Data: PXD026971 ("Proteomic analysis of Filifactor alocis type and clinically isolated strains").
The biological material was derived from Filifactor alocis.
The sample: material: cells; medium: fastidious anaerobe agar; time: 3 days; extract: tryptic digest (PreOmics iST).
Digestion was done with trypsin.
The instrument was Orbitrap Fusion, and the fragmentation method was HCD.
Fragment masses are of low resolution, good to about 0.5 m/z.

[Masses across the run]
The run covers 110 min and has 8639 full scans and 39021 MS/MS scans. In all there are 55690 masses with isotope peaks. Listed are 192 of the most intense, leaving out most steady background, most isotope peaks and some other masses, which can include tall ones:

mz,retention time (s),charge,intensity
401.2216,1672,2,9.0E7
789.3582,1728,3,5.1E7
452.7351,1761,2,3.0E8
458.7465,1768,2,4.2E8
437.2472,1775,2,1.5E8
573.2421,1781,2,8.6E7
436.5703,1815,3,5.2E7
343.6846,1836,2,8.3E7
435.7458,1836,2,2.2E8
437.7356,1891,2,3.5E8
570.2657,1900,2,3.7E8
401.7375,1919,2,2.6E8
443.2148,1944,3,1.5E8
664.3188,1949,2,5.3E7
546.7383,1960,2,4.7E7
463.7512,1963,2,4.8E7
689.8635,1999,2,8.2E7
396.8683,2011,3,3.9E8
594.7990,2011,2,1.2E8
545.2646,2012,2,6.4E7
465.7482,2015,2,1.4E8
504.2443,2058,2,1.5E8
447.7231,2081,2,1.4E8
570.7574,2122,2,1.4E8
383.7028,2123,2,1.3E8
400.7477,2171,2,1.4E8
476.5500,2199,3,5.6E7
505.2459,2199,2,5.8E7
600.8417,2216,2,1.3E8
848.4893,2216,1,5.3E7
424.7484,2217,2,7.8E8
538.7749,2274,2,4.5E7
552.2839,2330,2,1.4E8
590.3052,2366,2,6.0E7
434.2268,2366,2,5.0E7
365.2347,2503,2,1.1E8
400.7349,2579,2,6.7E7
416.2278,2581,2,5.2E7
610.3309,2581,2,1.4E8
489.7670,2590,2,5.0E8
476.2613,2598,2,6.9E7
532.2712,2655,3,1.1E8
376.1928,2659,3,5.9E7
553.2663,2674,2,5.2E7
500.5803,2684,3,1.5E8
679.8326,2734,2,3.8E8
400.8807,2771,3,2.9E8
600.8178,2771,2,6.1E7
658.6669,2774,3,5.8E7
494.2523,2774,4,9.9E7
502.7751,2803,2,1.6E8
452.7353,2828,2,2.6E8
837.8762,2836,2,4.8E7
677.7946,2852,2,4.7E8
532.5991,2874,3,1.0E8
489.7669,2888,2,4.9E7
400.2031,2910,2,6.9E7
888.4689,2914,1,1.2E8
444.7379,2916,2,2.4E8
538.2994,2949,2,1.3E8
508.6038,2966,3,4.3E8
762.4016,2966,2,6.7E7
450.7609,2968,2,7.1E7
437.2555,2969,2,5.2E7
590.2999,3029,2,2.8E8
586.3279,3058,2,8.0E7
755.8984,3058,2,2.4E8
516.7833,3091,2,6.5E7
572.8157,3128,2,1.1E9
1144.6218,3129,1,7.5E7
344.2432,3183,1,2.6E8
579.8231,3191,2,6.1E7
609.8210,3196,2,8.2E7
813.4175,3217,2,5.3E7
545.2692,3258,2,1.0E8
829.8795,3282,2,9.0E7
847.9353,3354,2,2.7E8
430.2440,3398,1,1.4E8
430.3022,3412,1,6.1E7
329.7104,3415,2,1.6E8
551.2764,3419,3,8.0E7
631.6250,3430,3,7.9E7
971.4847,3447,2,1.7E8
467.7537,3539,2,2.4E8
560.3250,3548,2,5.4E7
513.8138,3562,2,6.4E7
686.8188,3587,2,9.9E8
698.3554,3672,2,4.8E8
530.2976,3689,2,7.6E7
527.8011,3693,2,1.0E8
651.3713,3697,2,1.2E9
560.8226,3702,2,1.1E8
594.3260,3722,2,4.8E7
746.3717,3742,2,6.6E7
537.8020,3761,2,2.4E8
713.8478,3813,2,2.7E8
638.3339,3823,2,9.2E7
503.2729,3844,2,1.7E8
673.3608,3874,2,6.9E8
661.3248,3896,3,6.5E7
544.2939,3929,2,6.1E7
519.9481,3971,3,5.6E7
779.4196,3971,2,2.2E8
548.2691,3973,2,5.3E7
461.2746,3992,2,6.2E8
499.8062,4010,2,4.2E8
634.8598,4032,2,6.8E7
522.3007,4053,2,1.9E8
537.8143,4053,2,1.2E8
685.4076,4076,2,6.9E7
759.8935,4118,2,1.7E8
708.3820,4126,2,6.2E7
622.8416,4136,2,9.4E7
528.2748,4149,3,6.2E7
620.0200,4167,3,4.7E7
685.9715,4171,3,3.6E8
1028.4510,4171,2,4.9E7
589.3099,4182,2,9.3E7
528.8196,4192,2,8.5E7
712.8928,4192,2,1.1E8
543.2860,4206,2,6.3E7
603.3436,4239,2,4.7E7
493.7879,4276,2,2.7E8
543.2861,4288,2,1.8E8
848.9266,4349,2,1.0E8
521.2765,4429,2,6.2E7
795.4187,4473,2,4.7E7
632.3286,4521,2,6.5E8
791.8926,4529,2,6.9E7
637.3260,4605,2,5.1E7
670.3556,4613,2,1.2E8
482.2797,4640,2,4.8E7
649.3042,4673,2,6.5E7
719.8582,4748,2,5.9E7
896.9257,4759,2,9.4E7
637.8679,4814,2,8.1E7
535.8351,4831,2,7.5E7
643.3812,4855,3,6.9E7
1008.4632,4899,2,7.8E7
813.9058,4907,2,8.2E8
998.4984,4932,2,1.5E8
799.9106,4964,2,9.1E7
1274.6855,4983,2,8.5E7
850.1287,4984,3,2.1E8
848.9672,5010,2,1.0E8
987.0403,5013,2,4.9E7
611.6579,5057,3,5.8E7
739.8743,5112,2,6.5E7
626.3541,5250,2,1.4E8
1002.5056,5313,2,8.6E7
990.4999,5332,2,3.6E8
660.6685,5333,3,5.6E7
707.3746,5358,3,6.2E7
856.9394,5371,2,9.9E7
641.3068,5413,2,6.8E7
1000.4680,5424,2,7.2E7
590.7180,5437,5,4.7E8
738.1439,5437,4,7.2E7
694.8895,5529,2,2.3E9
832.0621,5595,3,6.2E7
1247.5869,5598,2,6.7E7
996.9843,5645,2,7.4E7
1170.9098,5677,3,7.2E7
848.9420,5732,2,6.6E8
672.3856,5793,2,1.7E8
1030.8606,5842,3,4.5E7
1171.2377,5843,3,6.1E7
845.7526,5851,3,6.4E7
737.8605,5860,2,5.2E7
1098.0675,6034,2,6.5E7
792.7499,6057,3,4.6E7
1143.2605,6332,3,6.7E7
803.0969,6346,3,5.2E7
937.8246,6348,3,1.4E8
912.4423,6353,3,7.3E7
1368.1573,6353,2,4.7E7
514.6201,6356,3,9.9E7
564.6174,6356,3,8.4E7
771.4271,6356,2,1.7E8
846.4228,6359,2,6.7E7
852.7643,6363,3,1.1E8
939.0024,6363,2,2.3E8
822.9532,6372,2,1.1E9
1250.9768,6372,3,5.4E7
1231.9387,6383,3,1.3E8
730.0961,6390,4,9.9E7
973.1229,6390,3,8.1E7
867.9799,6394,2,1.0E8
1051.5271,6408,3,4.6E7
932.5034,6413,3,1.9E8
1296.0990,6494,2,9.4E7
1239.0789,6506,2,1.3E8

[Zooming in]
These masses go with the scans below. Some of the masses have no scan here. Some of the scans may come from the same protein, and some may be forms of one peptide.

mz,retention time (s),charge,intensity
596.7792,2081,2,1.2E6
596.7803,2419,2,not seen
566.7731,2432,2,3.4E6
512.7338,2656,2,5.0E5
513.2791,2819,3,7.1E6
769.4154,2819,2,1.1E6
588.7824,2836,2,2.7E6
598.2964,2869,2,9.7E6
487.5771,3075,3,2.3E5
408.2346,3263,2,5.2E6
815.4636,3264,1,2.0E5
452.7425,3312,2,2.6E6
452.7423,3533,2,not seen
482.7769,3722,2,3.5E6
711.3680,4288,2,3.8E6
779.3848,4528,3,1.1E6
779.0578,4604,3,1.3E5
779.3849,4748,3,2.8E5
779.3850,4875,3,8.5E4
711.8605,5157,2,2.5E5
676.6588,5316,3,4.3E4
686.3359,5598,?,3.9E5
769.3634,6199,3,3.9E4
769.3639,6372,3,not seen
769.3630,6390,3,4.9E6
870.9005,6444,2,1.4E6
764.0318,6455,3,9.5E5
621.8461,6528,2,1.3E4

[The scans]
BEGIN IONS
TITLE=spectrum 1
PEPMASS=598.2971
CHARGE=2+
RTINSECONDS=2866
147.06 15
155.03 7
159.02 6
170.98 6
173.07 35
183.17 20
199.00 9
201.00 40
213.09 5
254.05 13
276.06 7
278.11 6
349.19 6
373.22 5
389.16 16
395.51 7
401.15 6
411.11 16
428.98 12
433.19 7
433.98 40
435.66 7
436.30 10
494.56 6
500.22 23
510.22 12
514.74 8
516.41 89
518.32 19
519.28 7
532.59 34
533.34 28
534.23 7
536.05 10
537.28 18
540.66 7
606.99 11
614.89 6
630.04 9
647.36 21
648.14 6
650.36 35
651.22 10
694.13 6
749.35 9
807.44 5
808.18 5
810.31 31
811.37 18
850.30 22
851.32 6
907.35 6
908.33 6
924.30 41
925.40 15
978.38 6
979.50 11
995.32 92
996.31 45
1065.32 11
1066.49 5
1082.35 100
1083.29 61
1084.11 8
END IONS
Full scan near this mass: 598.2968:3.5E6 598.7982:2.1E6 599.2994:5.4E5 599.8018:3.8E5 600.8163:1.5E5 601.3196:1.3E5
Putative peptide: ISANYEELEK, 0.99
Source protein: Uncharacterized protein (HMPREF0389_00864, D6GQ89)
Fragment assignments:
* 147.06 = y1
* 173.07 = a2
* 183.17 = b2-H2O
* 201.00 = b2
* 254.05 = b3-H2O
* 276.06 = y2
* 389.16 = y3
* 500.22 = y4-H2O
* 518.32 = y4
* 519.28 = y4 13C
* 647.36 = y5
* 807.44 = b7
* 810.31 = y6
* 811.37 = y6 13C
* 907.35 = y7-NH3
* 924.30 = y7
* 925.40 = y7 13C
* 978.38 = y8-NH3
* 995.32 = y8
* 996.31 = y8 13C
* 1065.32 = y9-NH3
* 1066.49 = y9-NH3 13C
* 1082.35 = y9
* 1083.29 = y9 13C

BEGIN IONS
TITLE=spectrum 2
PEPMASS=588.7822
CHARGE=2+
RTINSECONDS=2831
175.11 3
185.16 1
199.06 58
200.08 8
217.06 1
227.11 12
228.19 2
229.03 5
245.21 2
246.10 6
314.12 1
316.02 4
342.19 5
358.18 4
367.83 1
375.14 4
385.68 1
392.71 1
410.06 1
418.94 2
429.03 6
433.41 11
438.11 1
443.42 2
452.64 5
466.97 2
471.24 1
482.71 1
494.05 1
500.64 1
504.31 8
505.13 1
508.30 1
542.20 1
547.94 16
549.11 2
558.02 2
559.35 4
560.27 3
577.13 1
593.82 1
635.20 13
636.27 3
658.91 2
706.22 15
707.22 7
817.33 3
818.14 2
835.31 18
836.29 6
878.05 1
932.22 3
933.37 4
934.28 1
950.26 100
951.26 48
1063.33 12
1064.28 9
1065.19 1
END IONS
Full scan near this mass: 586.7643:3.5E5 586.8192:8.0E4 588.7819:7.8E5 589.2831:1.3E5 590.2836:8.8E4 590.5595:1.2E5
Putative peptide: IIDEAMEEAR, 0.99
Source protein: Uncharacterized protein (HMPREF0389_00864, D6GQ89)
Fragment assignments:
* 175.11 = y1
* 199.06 = a2
* 227.11 = b2
* 229.03 = y2-NH3
* 246.10 = y2
* 342.19 = b3
* 358.18 = y3-NH3
* 375.14 = y3
* 504.31 = y4
* 505.13 = y4 13C
* 542.20 = b5
* 635.20 = y5
* 636.27 = y5 13C
* 706.22 = y6
* 707.22 = y6 13C
* 817.33 = y7-H2O
* 835.31 = y7
* 836.29 = y7 13C
* 933.37 = y8-NH3
* 934.28 = y8-NH3 13C
* 950.26 = y8
* 951.26 = y8 13C
* 1063.33 = y9
* 1064.28 = y9 13C

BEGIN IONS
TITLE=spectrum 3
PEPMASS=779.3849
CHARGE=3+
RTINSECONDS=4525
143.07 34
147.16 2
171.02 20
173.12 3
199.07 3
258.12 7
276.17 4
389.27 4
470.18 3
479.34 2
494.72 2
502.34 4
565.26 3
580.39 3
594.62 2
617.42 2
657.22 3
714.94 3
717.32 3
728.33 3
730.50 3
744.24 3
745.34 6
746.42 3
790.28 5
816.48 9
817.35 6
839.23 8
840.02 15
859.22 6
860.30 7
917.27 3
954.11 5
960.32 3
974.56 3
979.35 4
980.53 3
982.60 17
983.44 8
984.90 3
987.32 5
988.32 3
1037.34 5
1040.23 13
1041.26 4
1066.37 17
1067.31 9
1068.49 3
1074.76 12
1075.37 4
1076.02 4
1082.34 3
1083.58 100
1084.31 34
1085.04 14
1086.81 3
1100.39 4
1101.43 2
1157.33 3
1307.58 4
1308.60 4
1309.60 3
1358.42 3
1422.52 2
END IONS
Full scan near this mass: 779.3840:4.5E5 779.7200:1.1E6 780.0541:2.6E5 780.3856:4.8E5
Putative peptide: AVSDGNDVRN[Deamidated]GAISYAQDILEK, 0.85
Source protein: Uncharacterized protein (HMPREF0389_00864, D6GQ89)
Fragment assignments:
* 143.07 = a2
* 147.16 = y1
* 171.02 = b2
* 276.17 = y2
* 389.27 = y3
* 502.34 = y4
* 728.33 = y6-NH3
* 745.34 = y6
* 746.42 = y6 13C
* 816.48 = y7
* 839.23 = y15++
* 860.30 = b17++
* 954.11 = y17++
* 974.56 = b19++
* 979.35 = y8
* 980.53 = y8 13C
* 982.60 = y18++
* 1040.23 = y19++
* 1066.37 = y9
* 1067.31 = y9 13C
* 1074.76 = y20-H2O++
* 1083.58 = y20++
* 1157.33 = b12
* 1307.58 = y12
* 1308.60 = y12 13C

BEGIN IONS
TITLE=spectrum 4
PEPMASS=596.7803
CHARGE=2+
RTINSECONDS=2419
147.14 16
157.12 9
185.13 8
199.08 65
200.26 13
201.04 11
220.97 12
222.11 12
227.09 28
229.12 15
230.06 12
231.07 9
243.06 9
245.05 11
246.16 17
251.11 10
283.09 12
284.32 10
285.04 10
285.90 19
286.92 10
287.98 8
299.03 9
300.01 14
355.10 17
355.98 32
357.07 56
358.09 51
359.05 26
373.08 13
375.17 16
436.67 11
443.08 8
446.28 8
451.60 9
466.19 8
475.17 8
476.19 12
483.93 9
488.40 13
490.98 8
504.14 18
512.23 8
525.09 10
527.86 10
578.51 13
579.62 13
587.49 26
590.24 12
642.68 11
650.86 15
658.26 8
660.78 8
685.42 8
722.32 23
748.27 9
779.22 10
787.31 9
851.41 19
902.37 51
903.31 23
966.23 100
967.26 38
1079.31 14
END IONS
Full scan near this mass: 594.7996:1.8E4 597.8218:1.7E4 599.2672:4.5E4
Relative to scan 2, the neutral mass is about 16.00 Da heavier. The peaks in common include scan 2's b2, y2, y3 and y4. Moved by the same mass: that scan's y6 to 722.32, y7 to 851.41, y8 to 966.23, y9 to 1079.31.
Putative peptide: IIDEAM[Oxidation]EEAR, 0.99
Source protein: Uncharacterized protein (HMPREF0389_00864, D6GQ89)
Fragment assignments:
* 157.12 = y1-H2O
* 199.08 = a2
* 227.09 = b2
* 229.12 = y2-NH3
* 246.16 = y2
* 357.07 = y3-H2O
* 375.17 = y3
* 443.08 = a4
* 504.14 = y4
* 722.32 = y6
* 851.41 = y7
* 966.23 = y8
* 967.26 = y8 13C
* 1079.31 = y9

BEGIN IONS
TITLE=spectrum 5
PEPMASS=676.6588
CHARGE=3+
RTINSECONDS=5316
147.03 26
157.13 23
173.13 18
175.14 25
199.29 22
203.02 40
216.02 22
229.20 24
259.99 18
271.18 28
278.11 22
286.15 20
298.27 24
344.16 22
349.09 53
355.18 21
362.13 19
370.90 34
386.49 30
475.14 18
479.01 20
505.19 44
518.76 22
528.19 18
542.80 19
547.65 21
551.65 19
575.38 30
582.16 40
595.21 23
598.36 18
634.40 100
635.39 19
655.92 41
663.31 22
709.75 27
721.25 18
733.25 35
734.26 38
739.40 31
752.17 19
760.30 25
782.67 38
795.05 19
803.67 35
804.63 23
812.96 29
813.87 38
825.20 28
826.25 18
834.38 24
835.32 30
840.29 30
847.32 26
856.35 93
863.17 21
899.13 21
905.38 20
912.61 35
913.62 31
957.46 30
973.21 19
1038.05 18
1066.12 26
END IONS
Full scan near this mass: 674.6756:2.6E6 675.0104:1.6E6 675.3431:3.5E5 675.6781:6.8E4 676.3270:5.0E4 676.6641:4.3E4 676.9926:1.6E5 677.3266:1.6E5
Putative peptide: no reliable match

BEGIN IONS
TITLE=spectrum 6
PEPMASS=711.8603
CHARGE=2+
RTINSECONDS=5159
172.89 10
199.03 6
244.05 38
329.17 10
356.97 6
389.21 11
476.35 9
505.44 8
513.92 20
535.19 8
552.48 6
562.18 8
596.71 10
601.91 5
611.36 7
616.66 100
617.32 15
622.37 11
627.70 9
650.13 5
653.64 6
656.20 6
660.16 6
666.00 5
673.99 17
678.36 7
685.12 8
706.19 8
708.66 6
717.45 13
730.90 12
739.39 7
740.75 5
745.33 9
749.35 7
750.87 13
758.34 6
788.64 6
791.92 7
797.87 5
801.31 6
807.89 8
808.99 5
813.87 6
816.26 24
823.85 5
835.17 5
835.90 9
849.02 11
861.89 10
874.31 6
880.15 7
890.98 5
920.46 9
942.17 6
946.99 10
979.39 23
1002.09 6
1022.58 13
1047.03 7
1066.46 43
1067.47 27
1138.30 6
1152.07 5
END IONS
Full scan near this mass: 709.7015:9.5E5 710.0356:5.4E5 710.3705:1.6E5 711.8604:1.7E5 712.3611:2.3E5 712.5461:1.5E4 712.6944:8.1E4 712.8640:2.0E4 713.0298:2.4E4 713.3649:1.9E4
Against scan 3, this peptide measures about 913.43 Da lighter. Recurring here: that scan's y3, y6, y7, y8 and y9. Shifted by that mass: that scan's b12 to 244.05 (b3 here).
Putative peptide: N[Deamidated]GAISYAQDILEK, 0.98
Source protein: Uncharacterized protein (HMPREF0389_00864, D6GQ89)
Fragment assignments:
* 172.89 = b2
* 244.05 = b3
* 329.17 = a4
* 356.97 = b4
* 389.21 = y3
* 616.66 = y11-H2O++
* 617.32 = y5
* 660.16 = b7-H2O
* 678.36 = b7
* 745.33 = y6
* 816.26 = y7
* 979.39 = y8
* 1066.46 = y9
* 1067.47 = y9 13C

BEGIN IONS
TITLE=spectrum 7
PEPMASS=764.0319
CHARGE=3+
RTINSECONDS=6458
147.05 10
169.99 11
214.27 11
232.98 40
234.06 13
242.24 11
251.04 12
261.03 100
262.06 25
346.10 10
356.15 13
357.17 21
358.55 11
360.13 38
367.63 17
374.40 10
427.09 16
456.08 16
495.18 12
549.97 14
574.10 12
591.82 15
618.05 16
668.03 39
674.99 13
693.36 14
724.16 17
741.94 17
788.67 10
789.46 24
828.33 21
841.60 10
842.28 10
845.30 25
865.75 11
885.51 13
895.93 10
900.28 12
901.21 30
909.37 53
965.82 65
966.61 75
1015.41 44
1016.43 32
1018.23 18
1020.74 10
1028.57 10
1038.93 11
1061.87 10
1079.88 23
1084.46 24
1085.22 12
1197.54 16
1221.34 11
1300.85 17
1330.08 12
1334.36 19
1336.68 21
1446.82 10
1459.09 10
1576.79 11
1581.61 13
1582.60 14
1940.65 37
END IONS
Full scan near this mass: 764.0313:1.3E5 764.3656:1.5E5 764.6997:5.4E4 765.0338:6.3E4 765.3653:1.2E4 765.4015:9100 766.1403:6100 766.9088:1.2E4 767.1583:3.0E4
Putative peptide: MEVLEILQHLEDMMEQSSK, 0.99
Source protein: Uncharacterized protein (HMPREF0389_00864, D6GQ89)
Fragment assignments:
* 147.05 = y1
* 232.98 = a2
* 261.03 = b2
* 360.13 = b3
* 668.03 = y11++
* 788.67 = y13++
* 828.33 = b7
* 845.30 = y14++
* 909.37 = y15++
* 965.82 = y16++
* 1015.41 = y17++
* 1079.88 = y18++
* 1084.46 = y9
* 1197.54 = y10
* 1334.36 = y11
* 1581.61 = b13
* 1582.60 = b13 13C

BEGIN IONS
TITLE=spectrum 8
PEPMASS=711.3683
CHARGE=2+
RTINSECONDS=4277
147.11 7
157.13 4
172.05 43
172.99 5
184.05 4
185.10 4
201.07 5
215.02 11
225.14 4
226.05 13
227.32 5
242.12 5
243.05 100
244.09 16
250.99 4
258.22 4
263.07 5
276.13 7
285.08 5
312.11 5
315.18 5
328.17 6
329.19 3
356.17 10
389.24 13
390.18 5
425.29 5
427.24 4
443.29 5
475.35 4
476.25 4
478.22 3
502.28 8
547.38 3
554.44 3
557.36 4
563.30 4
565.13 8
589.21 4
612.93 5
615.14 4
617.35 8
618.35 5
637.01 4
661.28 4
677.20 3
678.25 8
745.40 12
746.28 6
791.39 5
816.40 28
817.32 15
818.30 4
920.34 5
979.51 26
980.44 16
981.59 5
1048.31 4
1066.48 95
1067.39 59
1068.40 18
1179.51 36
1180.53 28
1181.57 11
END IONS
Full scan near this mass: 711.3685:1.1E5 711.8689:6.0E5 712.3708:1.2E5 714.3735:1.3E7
Against scan 6, the neutral mass is about 0.98 Da lighter. The peaks in common include scan 6's y3, y5, y6, y7, y8 and y9.
Putative peptide: NGAISYAQDILEK, 0.99
Source protein: Uncharacterized protein (HMPREF0389_00864, D6GQ89)
Fragment assignments:
* 147.11 = y1
* 172.05 = b2
* 215.02 = a3
* 225.14 = b3-H2O
* 226.05 = b3-NH3
* 243.05 = b3
* 258.22 = y2-H2O
* 276.13 = y2
* 328.17 = a4
* 356.17 = b4
* 389.24 = y3
* 425.29 = b5-H2O
* 443.29 = b5
* 502.28 = y4
* 589.21 = b6-NH3
* 617.35 = y5
* 677.20 = b7
* 745.40 = y6
* 746.28 = y6 13C
* 816.40 = y7
* 817.32 = y7 13C
* 920.34 = b9
* 979.51 = y8
* 980.44 = y8 13C
* 1066.48 = y9
* 1067.39 = y9 13C
* 1179.51 = y10
* 1180.53 = y10 13C

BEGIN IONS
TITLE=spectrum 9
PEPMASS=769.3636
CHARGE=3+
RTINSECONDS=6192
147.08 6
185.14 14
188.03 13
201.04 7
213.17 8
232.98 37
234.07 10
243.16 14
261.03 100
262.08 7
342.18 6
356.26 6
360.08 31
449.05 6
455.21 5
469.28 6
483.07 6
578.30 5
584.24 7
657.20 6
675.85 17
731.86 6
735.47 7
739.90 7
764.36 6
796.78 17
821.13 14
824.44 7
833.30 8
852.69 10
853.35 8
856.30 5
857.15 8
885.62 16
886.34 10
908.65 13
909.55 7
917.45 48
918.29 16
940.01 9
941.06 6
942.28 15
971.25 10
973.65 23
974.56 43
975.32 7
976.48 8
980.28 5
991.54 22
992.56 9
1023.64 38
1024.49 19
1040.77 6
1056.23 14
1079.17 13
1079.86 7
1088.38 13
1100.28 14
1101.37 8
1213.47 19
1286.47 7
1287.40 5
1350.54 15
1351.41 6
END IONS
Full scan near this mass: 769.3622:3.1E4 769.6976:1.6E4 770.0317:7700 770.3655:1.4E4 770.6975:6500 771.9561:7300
Compared with scan 7, this peptide measures about 16.00 Da heavier. The peaks in common include that scan's b2, b3 and y1. Moved by the same mass, divided by the ion's charge: that scan's y9 to 1100.28, y10 to 1213.47, y11 to 1350.54, y11++ to 675.85, y13++ to 796.78.
Putative peptide: MEVLEILQHLEDMM[Oxidation]EQSSK, 0.60; or MEVLEILQHLEDM[Oxidation]MEQSSK, 0.35
Source protein: Uncharacterized protein (HMPREF0389_00864, D6GQ89)
Fragment assignments under the best match:
* 147.08 = y1
* 232.98 = a2
* 234.07 = y2
* 261.03 = b2
* 342.18 = b3-H2O
* 360.08 = b3
* 449.05 = y4
* 455.21 = b4-H2O
* 578.30 = y5
* 584.24 = b5-H2O
* 675.85 = y11++
* 739.90 = y12++
* 796.78 = y13++
* 852.69 = y14++
* 856.30 = y7
* 917.45 = y15++
* 971.25 = y8
* 1023.64 = y17++
* 1079.17 = y18-H2O++
* 1088.38 = y18++
* 1100.28 = y9
* 1101.37 = y9 13C
* 1213.47 = y10
* 1350.54 = y11
* 1351.41 = y11 13C

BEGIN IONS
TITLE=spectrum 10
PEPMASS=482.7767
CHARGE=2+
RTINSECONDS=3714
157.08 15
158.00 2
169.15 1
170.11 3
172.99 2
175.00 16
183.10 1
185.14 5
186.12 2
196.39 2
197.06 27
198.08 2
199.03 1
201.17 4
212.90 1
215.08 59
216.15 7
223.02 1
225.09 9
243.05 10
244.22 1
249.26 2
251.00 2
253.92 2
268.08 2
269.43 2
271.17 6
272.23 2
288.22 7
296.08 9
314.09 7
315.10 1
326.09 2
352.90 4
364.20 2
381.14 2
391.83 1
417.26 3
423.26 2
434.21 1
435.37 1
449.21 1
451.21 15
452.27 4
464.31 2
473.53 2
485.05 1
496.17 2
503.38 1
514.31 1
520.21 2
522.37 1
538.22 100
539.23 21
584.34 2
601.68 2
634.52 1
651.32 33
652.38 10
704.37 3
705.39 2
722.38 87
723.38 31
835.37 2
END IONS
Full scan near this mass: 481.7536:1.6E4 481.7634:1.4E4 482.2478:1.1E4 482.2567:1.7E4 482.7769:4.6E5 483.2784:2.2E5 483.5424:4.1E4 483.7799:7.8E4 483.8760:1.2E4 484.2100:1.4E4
Putative peptide: EIALSYIR, 0.99
Source protein: Uncharacterized protein (HMPREF0389_00864, D6GQ89)
Fragment assignments:
* 157.08 = y1-H2O
* 175.00 = y1
* 215.08 = a2
* 225.09 = b2-H2O
* 243.05 = b2
* 271.17 = y2-NH3
* 288.22 = y2
* 296.08 = b3-H2O
* 314.09 = b3
* 326.09 = y5++
* 451.21 = y3
* 452.27 = y3 13C
* 538.22 = y4
* 539.23 = y4 13C
* 651.32 = y5
* 652.38 = y5 13C
* 704.37 = y6-H2O
* 705.39 = y6-H2O 13C
* 722.38 = y6
* 723.38 = y6 13C
* 835.37 = y7

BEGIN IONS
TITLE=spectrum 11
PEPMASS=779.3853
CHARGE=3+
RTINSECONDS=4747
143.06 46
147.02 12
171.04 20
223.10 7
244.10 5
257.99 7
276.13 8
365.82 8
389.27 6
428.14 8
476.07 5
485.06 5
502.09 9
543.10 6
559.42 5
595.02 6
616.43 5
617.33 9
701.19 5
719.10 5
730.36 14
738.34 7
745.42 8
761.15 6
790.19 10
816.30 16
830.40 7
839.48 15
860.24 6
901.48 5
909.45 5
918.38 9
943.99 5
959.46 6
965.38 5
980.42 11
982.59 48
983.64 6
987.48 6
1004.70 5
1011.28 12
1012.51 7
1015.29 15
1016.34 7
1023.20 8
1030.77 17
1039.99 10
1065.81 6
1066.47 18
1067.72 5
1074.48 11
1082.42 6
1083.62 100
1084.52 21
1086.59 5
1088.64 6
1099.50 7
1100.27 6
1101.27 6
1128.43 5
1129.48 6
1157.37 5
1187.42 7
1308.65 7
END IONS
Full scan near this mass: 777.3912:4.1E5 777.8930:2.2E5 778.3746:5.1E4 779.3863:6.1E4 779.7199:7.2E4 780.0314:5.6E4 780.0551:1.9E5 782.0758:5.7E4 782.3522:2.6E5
Same precursor as scan 3, but 4 min later. The peaks in common include scan 3's y4, y6, y7, y9, y15++, y18++, y19++ and y20++.
Putative peptide: AVSDGNDVRN[Deamidated]GAISYAQDILEK, 0.90
Source protein: Uncharacterized protein (HMPREF0389_00864, D6GQ89)
Fragment assignments:
* 143.06 = a2
* 147.02 = y1
* 171.04 = b2
* 276.13 = y2
* 389.27 = y3
* 502.09 = y4
* 617.33 = y5
* 730.36 = a8
* 745.42 = y6
* 790.19 = y14++
* 816.30 = y7
* 830.40 = y15-H2O++
* 839.48 = y15++
* 860.24 = b17++
* 918.38 = b18++
* 965.38 = b19-H2O++
* 982.59 = y18++
* 1030.77 = b20++ or y19-H2O++
* 1039.99 = y19++
* 1066.47 = y9
* 1074.48 = y20-H2O++
* 1083.62 = y20++
* 1157.37 = b12

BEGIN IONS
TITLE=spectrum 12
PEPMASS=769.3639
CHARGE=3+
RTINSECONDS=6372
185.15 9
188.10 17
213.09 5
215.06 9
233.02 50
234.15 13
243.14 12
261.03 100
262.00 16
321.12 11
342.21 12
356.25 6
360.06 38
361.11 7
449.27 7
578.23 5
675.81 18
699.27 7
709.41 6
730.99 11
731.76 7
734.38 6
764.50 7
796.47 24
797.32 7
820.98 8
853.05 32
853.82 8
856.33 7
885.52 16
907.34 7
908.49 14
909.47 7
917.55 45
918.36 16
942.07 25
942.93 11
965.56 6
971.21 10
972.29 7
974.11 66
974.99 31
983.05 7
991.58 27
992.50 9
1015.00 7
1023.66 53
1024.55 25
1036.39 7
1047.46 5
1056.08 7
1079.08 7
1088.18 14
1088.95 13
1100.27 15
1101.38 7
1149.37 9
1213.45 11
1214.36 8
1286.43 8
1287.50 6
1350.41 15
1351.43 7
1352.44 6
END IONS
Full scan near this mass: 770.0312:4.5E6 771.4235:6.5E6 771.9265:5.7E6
Relative to scan 7, the neutral mass is about 16.00 Da heavier. Recurring here: scan 7's b2 and b3. Shifted by that mass, divided by the ion's charge: scan 7's y9 to 1100.27, y10 to 1213.45, y11 to 1350.41, y11++ to 675.81, y13++ to 796.47.
Putative peptide: MEVLEILQHLEDM[Oxidation]MEQSSK, 0.75; or MEVLEILQHLEDMM[Oxidation]EQSSK, 0.20
Source protein: Uncharacterized protein (HMPREF0389_00864, D6GQ89)
Fragment assignments under the best match:
* 233.02 = a2
* 243.14 = b2-H2O
* 261.03 = b2
* 321.12 = y3
* 342.21 = b3-H2O
* 360.06 = b3
* 361.11 = b3 13C
* 449.27 = y4
* 578.23 = y5
* 675.81 = y11++
* 709.41 = y6
* 730.99 = y12-H2O++
* 796.47 = y13++
* 853.05 = y14++
* 856.33 = y7
* 908.49 = y15-H2O++
* 917.55 = y15++
* 971.21 = y8
* 972.29 = y8 13C
* 974.11 = y16++
* 1023.66 = y17++
* 1079.08 = y18-H2O++
* 1088.18 = y18++
* 1100.27 = y9
* 1101.38 = y9 13C
* 1213.45 = y10
* 1214.36 = y10 13C
* 1350.41 = y11
* 1351.43 = y11 13C

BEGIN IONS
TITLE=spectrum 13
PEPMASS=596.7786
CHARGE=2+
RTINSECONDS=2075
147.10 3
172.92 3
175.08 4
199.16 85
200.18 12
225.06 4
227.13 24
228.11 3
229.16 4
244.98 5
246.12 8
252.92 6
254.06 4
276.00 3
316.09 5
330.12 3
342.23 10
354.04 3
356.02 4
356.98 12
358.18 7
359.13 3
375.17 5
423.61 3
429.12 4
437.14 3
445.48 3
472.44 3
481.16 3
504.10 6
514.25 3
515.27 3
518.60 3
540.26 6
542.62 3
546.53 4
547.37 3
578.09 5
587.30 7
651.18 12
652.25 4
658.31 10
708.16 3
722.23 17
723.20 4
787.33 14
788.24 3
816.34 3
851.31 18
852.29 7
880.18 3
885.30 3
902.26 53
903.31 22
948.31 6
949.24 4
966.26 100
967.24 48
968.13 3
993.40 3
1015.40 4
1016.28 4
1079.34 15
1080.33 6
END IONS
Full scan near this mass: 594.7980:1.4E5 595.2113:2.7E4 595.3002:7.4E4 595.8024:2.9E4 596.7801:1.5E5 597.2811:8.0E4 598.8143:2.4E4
The same precursor as scan 4, but 6 min earlier. Shared peaks include that scan's b2, y2, y3, y4, y6, y7, y8 and y9.
Putative peptide: IIDEAM[Oxidation]EEAR, 0.99
Source protein: Uncharacterized protein (HMPREF0389_00864, D6GQ89)
Fragment assignments:
* 175.08 = y1
* 199.16 = a2
* 227.13 = b2
* 246.12 = y2
* 342.23 = b3
* 375.17 = y3
* 504.10 = y4
* 514.25 = a5
* 651.18 = y5
* 652.25 = y5 13C
* 722.23 = y6
* 723.20 = y6 13C
* 851.31 = y7
* 852.29 = y7 13C
* 948.31 = y8-H2O
* 966.26 = y8
* 967.24 = y8 13C
* 1079.34 = y9
* 1080.33 = y9 13C

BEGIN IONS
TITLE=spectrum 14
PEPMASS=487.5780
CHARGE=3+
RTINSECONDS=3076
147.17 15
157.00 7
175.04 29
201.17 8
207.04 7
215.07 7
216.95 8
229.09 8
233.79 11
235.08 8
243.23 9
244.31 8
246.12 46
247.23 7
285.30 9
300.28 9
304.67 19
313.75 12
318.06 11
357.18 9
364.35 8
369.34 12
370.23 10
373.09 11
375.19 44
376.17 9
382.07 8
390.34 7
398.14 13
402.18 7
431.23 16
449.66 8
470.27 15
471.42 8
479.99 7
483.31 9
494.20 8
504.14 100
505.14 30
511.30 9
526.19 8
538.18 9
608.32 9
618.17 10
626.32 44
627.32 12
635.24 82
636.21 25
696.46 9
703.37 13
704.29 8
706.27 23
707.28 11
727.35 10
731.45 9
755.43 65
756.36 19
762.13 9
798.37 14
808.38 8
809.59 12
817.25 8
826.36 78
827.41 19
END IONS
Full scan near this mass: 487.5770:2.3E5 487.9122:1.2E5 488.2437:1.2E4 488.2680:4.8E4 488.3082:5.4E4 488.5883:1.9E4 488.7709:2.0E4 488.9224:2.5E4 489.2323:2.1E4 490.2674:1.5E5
Relative to scan 2, this peptide measures about 284.16 Da heavier. Shared peaks include scan 2's y1, y2, y3, y4, y5 and y6. Moved by the same mass: scan 2's b2 to 511.30 (b4 here), b3 to 626.32 (b5 here), b5 to 826.36 (b7 here).
Putative peptide: QRIIDEAMEEAR, 0.99
Source protein: Uncharacterized protein (HMPREF0389_00864, D6GQ89)
Fragment assignments:
* 157.00 = y1-H2O
* 175.04 = y1
* 229.09 = y2-NH3
* 246.12 = y2
* 313.75 = b5++
* 318.06 = y5++
* 357.18 = y3-H2O
* 369.34 = b6-H2O++
* 375.19 = y3
* 376.17 = y3 13C
* 398.14 = b3
* 483.31 = a4
* 494.20 = b4-NH3
* 504.14 = y4
* 505.14 = y4 13C
* 511.30 = b4
* 608.32 = b5-H2O or b10++
* 618.17 = y5-NH3
* 626.32 = b5
* 627.32 = b5 13C
* 635.24 = y5
* 636.21 = y5 13C
* 706.27 = y6
* 707.28 = y6 13C
* 755.43 = b6
* 756.36 = b6 13C
* 808.38 = b7-H2O
* 826.36 = b7
* 827.41 = b7 13C

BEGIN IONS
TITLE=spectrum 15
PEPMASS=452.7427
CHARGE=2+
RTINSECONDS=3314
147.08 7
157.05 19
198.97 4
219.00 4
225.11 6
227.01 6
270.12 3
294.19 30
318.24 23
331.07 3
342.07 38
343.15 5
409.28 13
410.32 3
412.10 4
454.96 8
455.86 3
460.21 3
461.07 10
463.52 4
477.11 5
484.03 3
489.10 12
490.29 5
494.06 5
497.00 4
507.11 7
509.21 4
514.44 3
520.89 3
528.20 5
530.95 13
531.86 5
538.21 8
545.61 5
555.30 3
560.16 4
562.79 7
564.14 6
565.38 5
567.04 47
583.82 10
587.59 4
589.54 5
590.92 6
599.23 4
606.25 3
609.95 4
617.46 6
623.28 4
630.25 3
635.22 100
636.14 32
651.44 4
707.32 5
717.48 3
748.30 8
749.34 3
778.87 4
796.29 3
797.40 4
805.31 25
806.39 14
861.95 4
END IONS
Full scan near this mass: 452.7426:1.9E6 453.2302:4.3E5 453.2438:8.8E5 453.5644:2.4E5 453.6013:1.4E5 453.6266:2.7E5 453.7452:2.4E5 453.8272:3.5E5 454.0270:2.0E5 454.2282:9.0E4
Putative peptide: VGLPEDFK, 0.99
Source protein: Uncharacterized protein (HMPREF0389_00864, D6GQ89)
Fragment assignments:
* 147.08 = y1
* 157.05 = b2
* 270.12 = b3
* 294.19 = y2
* 318.24 = y5++
* 409.28 = y3
* 410.32 = y3 13C
* 538.21 = y4
* 635.22 = y5
* 636.14 = y5 13C
* 748.30 = y6
* 749.34 = y6 13C
* 805.31 = y7
* 806.39 = y7 13C

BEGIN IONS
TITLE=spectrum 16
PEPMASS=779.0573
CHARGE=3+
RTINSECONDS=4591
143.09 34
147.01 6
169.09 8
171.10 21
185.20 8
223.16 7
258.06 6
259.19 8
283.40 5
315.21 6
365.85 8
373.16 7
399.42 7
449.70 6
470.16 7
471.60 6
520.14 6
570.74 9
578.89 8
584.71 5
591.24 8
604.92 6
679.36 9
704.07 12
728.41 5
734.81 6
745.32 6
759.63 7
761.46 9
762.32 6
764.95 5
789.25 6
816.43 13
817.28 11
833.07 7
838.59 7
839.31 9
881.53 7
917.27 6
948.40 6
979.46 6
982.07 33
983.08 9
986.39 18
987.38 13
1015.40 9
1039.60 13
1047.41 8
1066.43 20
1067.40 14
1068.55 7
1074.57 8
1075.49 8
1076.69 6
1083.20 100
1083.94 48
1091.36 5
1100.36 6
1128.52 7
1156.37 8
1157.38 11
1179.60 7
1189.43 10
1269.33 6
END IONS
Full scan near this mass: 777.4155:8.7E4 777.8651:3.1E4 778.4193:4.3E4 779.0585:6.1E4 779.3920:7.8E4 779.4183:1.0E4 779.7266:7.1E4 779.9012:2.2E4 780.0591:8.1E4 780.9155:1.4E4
Against scan 3, the neutral mass is about 0.98 Da lighter. Recurring here: that scan's b2, y1, y6, y7, y8, y9, y15++ and y20++.
Putative peptide: AVSDGNDVRNGAISYAQDILEK, 0.99
Source protein: Uncharacterized protein (HMPREF0389_00864, D6GQ89)
Fragment assignments:
* 143.09 = a2
* 147.01 = y1
* 171.10 = b2
* 373.16 = b4
* 578.89 = b12++
* 728.41 = y6-NH3
* 745.32 = y6
* 816.43 = y7
* 839.31 = y15++
* 917.27 = b18++
* 979.46 = y8
* 982.07 = y18++
* 1039.60 = y19++
* 1066.43 = y9
* 1067.40 = y9 13C
* 1083.20 = y20++
* 1156.37 = b12
* 1179.60 = y10

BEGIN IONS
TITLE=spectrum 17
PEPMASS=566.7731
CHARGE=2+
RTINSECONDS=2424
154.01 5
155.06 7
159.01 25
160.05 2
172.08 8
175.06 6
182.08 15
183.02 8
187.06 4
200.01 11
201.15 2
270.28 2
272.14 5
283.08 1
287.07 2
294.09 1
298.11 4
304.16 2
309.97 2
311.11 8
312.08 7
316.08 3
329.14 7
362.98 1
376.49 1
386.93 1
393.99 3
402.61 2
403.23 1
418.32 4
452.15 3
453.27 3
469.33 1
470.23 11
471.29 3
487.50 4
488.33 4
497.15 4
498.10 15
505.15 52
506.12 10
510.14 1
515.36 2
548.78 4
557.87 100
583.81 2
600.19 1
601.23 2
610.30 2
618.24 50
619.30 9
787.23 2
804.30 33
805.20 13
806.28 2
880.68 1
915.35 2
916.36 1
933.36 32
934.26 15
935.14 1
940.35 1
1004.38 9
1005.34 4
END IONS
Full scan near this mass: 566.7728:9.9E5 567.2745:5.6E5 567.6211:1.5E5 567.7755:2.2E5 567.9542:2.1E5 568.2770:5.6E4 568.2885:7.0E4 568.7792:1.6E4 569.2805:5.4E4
Putative peptide: QAEWISNER, 0.99
Source protein: Uncharacterized protein (HMPREF0389_00864, D6GQ89)
Fragment assignments:
* 159.01 = W immonium
* 172.08 = a2
* 175.06 = y1
* 182.08 = b2-H2O
* 200.01 = b2
* 311.11 = b3-H2O
* 329.14 = b3
* 402.61 = y6++
* 497.15 = b4-H2O
* 498.10 = b4-NH3
* 505.15 = y4
* 506.12 = y4 13C
* 557.87 = prec-H2O++
* 610.30 = b5-H2O
* 618.24 = y5
* 619.30 = y5 13C
* 804.30 = y6
* 805.20 = y6 13C
* 915.35 = y7-H2O
* 933.36 = y7
* 934.26 = y7 13C
* 1004.38 = y8
* 1005.34 = y8 13C

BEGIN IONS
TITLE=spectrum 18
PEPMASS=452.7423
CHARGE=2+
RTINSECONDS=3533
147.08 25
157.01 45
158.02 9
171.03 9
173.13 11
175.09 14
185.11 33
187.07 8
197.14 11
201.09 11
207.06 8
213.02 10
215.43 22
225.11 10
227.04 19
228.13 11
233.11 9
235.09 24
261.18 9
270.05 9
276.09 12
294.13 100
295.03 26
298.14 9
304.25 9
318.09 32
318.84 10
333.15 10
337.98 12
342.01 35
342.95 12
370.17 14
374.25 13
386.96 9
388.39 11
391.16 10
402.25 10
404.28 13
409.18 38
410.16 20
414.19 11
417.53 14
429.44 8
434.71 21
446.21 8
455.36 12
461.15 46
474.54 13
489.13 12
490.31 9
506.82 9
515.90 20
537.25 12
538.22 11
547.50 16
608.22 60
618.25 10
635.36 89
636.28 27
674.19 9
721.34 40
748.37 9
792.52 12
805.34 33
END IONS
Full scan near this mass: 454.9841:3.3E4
Same precursor as scan 15, but 4 min later. Shared peaks include that scan's y1, y2, y3, y4, y5, y5++, y6 and y7.
Putative peptide: VGLPEDFK, 0.99
Source protein: Uncharacterized protein (HMPREF0389_00864, D6GQ89)
Fragment assignments:
* 147.08 = y1
* 157.01 = b2
* 270.05 = b3
* 276.09 = y2-H2O
* 294.13 = y2
* 318.09 = y5++
* 391.16 = y3-H2O
* 409.18 = y3
* 538.22 = y4
* 618.25 = y5-NH3
* 635.36 = y5
* 636.28 = y5 13C
* 748.37 = y6
* 805.34 = y7

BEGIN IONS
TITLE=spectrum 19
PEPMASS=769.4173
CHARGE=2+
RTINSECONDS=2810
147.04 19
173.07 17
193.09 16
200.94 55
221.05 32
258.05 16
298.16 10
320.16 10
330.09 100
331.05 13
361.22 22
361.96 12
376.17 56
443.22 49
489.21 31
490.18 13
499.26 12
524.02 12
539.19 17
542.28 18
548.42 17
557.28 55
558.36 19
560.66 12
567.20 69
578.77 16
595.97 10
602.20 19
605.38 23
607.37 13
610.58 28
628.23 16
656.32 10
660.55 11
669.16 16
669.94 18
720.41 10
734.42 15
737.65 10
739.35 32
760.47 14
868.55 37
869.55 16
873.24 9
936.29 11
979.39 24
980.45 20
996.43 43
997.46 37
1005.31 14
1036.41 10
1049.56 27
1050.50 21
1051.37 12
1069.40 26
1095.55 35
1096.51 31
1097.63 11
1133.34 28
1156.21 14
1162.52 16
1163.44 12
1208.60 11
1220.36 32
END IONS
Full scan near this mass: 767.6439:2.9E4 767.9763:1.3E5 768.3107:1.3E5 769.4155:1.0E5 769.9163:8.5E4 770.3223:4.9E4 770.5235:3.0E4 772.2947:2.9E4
Putative peptide: AEELVQEHIITQK, 0.99
Source protein: Uncharacterized protein (HMPREF0389_00864, D6GQ89)
Fragment assignments:
* 147.04 = y1
* 173.07 = a2
* 200.94 = b2
* 258.05 = y2-NH3
* 330.09 = b3
* 376.17 = y3
* 443.22 = b4
* 489.21 = y4
* 490.18 = y4 13C
* 542.28 = b5
* 548.42 = y9++
* 602.20 = y5
* 739.35 = y6
* 760.47 = prec-H2O++
* 868.55 = y7
* 869.55 = y7 13C
* 936.29 = b8
* 996.43 = y8
* 1049.56 = b9
* 1050.50 = b9 13C
* 1095.55 = y9
* 1162.52 = b10
* 1163.44 = b10 13C
* 1208.60 = y10

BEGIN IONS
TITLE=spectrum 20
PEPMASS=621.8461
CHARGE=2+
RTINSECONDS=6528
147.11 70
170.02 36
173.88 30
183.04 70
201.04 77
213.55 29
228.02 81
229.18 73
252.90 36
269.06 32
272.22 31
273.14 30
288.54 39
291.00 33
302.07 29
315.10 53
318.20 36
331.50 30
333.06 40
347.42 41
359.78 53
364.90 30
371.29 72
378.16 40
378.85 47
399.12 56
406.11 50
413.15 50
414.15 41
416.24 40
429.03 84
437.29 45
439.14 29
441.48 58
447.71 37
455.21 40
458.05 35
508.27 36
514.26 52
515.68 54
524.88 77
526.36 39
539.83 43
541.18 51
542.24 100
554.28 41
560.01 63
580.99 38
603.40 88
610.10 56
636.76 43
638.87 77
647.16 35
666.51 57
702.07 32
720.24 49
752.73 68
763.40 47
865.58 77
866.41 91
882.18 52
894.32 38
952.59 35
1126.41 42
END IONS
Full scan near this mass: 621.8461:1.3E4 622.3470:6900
Putative peptide: unassigned

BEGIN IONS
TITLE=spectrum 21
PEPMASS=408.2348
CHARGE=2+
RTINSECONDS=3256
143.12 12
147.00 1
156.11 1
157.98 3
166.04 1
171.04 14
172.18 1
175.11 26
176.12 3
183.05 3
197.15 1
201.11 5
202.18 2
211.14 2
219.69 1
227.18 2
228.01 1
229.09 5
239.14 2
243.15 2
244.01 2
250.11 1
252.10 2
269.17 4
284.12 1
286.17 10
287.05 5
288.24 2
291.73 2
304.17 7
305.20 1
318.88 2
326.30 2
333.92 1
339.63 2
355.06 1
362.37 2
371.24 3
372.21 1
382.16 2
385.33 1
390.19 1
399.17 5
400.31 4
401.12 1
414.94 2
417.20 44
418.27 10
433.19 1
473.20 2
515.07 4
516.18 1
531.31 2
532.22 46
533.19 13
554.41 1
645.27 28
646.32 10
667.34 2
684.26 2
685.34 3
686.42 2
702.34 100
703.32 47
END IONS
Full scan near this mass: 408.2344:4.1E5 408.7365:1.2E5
Putative peptide: LGLDIER, 0.99
Source protein: Uncharacterized protein (HMPREF0389_00864, D6GQ89)
Fragment assignments:
* 143.12 = a2
* 157.98 = y1-NH3
* 171.04 = b2
* 175.11 = y1
* 286.17 = y2-H2O
* 304.17 = y2
* 371.24 = a4
* 417.20 = y3
* 418.27 = y3 13C
* 532.22 = y4
* 533.19 = y4 13C
* 645.27 = y5
* 646.32 = y5 13C
* 685.34 = y6-NH3
* 702.34 = y6
* 703.32 = y6 13C

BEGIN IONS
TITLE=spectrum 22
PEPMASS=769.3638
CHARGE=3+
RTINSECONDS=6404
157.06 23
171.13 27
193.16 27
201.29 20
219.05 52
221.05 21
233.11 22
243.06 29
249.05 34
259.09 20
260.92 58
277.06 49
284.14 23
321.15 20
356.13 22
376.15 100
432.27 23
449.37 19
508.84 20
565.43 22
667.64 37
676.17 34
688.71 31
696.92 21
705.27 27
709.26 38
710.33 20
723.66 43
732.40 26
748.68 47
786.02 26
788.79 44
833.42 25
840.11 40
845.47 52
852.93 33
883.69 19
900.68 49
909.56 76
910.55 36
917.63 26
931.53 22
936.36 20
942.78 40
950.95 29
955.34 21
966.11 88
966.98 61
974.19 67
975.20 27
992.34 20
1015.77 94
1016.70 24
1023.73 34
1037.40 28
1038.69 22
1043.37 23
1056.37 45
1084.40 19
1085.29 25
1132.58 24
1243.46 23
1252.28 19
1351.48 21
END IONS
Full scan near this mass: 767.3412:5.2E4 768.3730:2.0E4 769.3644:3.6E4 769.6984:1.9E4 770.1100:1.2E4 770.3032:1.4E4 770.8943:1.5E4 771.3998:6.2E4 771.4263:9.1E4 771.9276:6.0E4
Compared with scan 7, this peptide measures about 16.00 Da heavier. The peaks in common include scan 7's y9, y13++, y15++, y16++ and y17++. Shifted by that mass: scan 7's b2 to 277.06, b3 to 376.15.
Putative peptide: M[Oxidation]EVLEILQHLEDMMEQSSK, 0.99
Source protein: Uncharacterized protein (HMPREF0389_00864, D6GQ89)
Fragment assignments:
* 249.05 = a2
* 259.09 = b2-H2O
* 277.06 = b2
* 321.15 = y3
* 376.15 = b3
* 432.27 = y4-NH3
* 449.37 = y4
* 676.17 = b11++
* 709.26 = y6
* 710.33 = y6 13C
* 788.79 = y13++
* 840.11 = y7
* 909.56 = y15++
* 955.34 = y8
* 966.11 = y16++
* 1015.77 = y17++
* 1037.40 = b17++
* 1084.40 = y9
* 1351.48 = b11

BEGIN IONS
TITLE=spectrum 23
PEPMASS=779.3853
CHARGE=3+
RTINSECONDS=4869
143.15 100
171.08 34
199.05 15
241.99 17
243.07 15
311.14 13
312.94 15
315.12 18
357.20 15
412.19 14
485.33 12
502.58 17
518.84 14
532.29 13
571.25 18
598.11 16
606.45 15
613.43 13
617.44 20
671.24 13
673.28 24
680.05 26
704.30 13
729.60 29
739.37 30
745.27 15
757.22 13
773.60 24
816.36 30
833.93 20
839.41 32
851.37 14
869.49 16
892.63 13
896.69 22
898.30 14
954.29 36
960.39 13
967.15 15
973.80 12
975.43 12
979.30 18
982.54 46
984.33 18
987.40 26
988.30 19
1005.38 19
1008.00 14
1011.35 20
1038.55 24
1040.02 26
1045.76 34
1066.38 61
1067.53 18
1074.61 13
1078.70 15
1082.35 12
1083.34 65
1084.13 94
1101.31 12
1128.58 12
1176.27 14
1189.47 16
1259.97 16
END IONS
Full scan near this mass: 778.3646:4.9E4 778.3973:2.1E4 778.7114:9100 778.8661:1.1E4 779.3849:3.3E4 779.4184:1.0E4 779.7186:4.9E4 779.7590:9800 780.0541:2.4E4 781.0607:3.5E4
Same precursor as scan 11, but 2 min later. Shared peaks include scan 11's y5, y6, y7, y9, y15++, y18++, y19++ and y20++.
Putative peptide: AVSDGNDVRN[Deamidated]GAISYAQDILEK, 0.90; or AVSDGN[Deamidated]DVRNGAISYAQDILEK, 0.05
Source protein: Uncharacterized protein (HMPREF0389_00864, D6GQ89)
Fragment assignments under the best match:
* 143.15 = a2
* 171.08 = b2
* 412.19 = b5-H2O
* 485.33 = y4-NH3
* 617.44 = y5
* 745.27 = y6
* 773.60 = prec-H2O+++
* 816.36 = y7
* 839.41 = y15++
* 851.37 = b17-H2O++
* 954.29 = y17++
* 979.30 = y8
* 982.54 = y18++
* 1011.35 = b10-H2O
* 1040.02 = y19++
* 1066.38 = y9
* 1067.53 = y9 13C
* 1083.34 = y20++

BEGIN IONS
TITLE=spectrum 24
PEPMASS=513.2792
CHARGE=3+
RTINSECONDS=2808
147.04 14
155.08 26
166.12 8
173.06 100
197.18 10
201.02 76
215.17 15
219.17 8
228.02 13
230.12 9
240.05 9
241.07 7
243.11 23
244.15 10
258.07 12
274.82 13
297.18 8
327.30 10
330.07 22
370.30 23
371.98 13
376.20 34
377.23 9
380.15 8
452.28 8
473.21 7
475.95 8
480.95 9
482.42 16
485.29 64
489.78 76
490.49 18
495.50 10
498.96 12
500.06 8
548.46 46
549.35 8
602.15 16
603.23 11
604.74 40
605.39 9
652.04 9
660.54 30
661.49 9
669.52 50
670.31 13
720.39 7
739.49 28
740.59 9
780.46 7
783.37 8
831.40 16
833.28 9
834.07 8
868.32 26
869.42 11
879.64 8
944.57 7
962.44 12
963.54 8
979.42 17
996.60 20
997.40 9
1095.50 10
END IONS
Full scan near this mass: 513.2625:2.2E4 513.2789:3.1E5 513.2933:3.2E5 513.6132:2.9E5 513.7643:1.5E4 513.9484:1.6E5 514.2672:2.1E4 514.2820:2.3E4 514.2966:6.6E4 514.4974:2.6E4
The same neutral mass as scan 19, at another charge and at about the same time. The peaks in common include that scan's y1, y3, y5, y6, y7, y8, y9 and y9++.
Putative peptide: AEELVQEHIITQK, 0.99
Source protein: Uncharacterized protein (HMPREF0389_00864, D6GQ89)
Fragment assignments:
* 147.04 = y1
* 173.06 = a2
* 201.02 = b2
* 258.07 = y2-NH3
* 330.07 = b3
* 370.30 = y6++
* 376.20 = y3
* 377.23 = y3 13C
* 489.78 = y12+++
* 498.96 = y8++
* 548.46 = y9++
* 602.15 = y5
* 604.74 = y10++
* 669.52 = y11++
* 739.49 = y6
* 740.59 = y6 13C
* 868.32 = y7
* 869.42 = y7 13C
* 996.60 = y8
* 997.40 = y8 13C
* 1095.50 = y9

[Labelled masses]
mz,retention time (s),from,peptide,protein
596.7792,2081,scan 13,IIDEAM[Oxidation]EEAR,Uncharacterized protein (D6GQ89)
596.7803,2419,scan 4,IIDEAM[Oxidation]EEAR,Uncharacterized protein (D6GQ89)
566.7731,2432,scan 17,QAEWISNER,Uncharacterized protein (D6GQ89)
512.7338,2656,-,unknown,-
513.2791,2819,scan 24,AEELVQEHIITQK,Uncharacterized protein (D6GQ89)
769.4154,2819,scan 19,AEELVQEHIITQK,Uncharacterized protein (D6GQ89)
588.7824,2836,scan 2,IIDEAMEEAR,Uncharacterized protein (D6GQ89)
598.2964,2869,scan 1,ISANYEELEK,Uncharacterized protein (D6GQ89)
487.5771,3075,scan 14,QRIIDEAMEEAR,Uncharacterized protein (D6GQ89)
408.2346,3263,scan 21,LGLDIER,Uncharacterized protein (D6GQ89)
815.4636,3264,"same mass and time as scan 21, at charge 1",LGLDIER,Uncharacterized protein (D6GQ89)
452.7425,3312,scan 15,VGLPEDFK,Uncharacterized protein (D6GQ89)
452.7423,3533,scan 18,VGLPEDFK,Uncharacterized protein (D6GQ89)
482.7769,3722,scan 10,EIALSYIR,Uncharacterized protein (D6GQ89)
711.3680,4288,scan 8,NGAISYAQDILEK,Uncharacterized protein (D6GQ89)
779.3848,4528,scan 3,AVSDGNDVRN[Deamidated]GAISYAQDILEK,Uncharacterized protein (D6GQ89)
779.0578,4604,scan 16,AVSDGNDVRNGAISYAQDILEK,Uncharacterized protein (D6GQ89)
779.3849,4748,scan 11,AVSDGNDVRN[Deamidated]GAISYAQDILEK,Uncharacterized protein (D6GQ89)
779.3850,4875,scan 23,AVSDGNDVRN[Deamidated]GAISYAQDILEK (site uncertain),Uncharacterized protein (D6GQ89)
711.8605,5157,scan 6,N[Deamidated]GAISYAQDILEK,Uncharacterized protein (D6GQ89)
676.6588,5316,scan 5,unknown,-
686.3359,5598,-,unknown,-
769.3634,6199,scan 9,MEVLEILQHLEDMM[Oxidation]EQSSK (site uncertain),Uncharacterized protein (D6GQ89)
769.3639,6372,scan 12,MEVLEILQHLEDM[Oxidation]MEQSSK (site uncertain),Uncharacterized protein (D6GQ89)
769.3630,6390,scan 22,M[Oxidation]EVLEILQHLEDMMEQSSK,Uncharacterized protein (D6GQ89)
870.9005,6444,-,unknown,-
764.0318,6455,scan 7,MEVLEILQHLEDMMEQSSK,Uncharacterized protein (D6GQ89)
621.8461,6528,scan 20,unknown,-

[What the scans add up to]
- Scans 1, 2, 3, 4, 6, 7, 8, 9, 10, 11, 12, 13, 14, 15, 16, 17, 18, 19, 21, 22, 23 and 24: 11 peptides of Uncharacterized protein (HMPREF0389_00864, D6GQ89). These scans cover residues 1-19, 31-38, 42-70, 80-92, 104-132 and 137-146 of its 159 residues.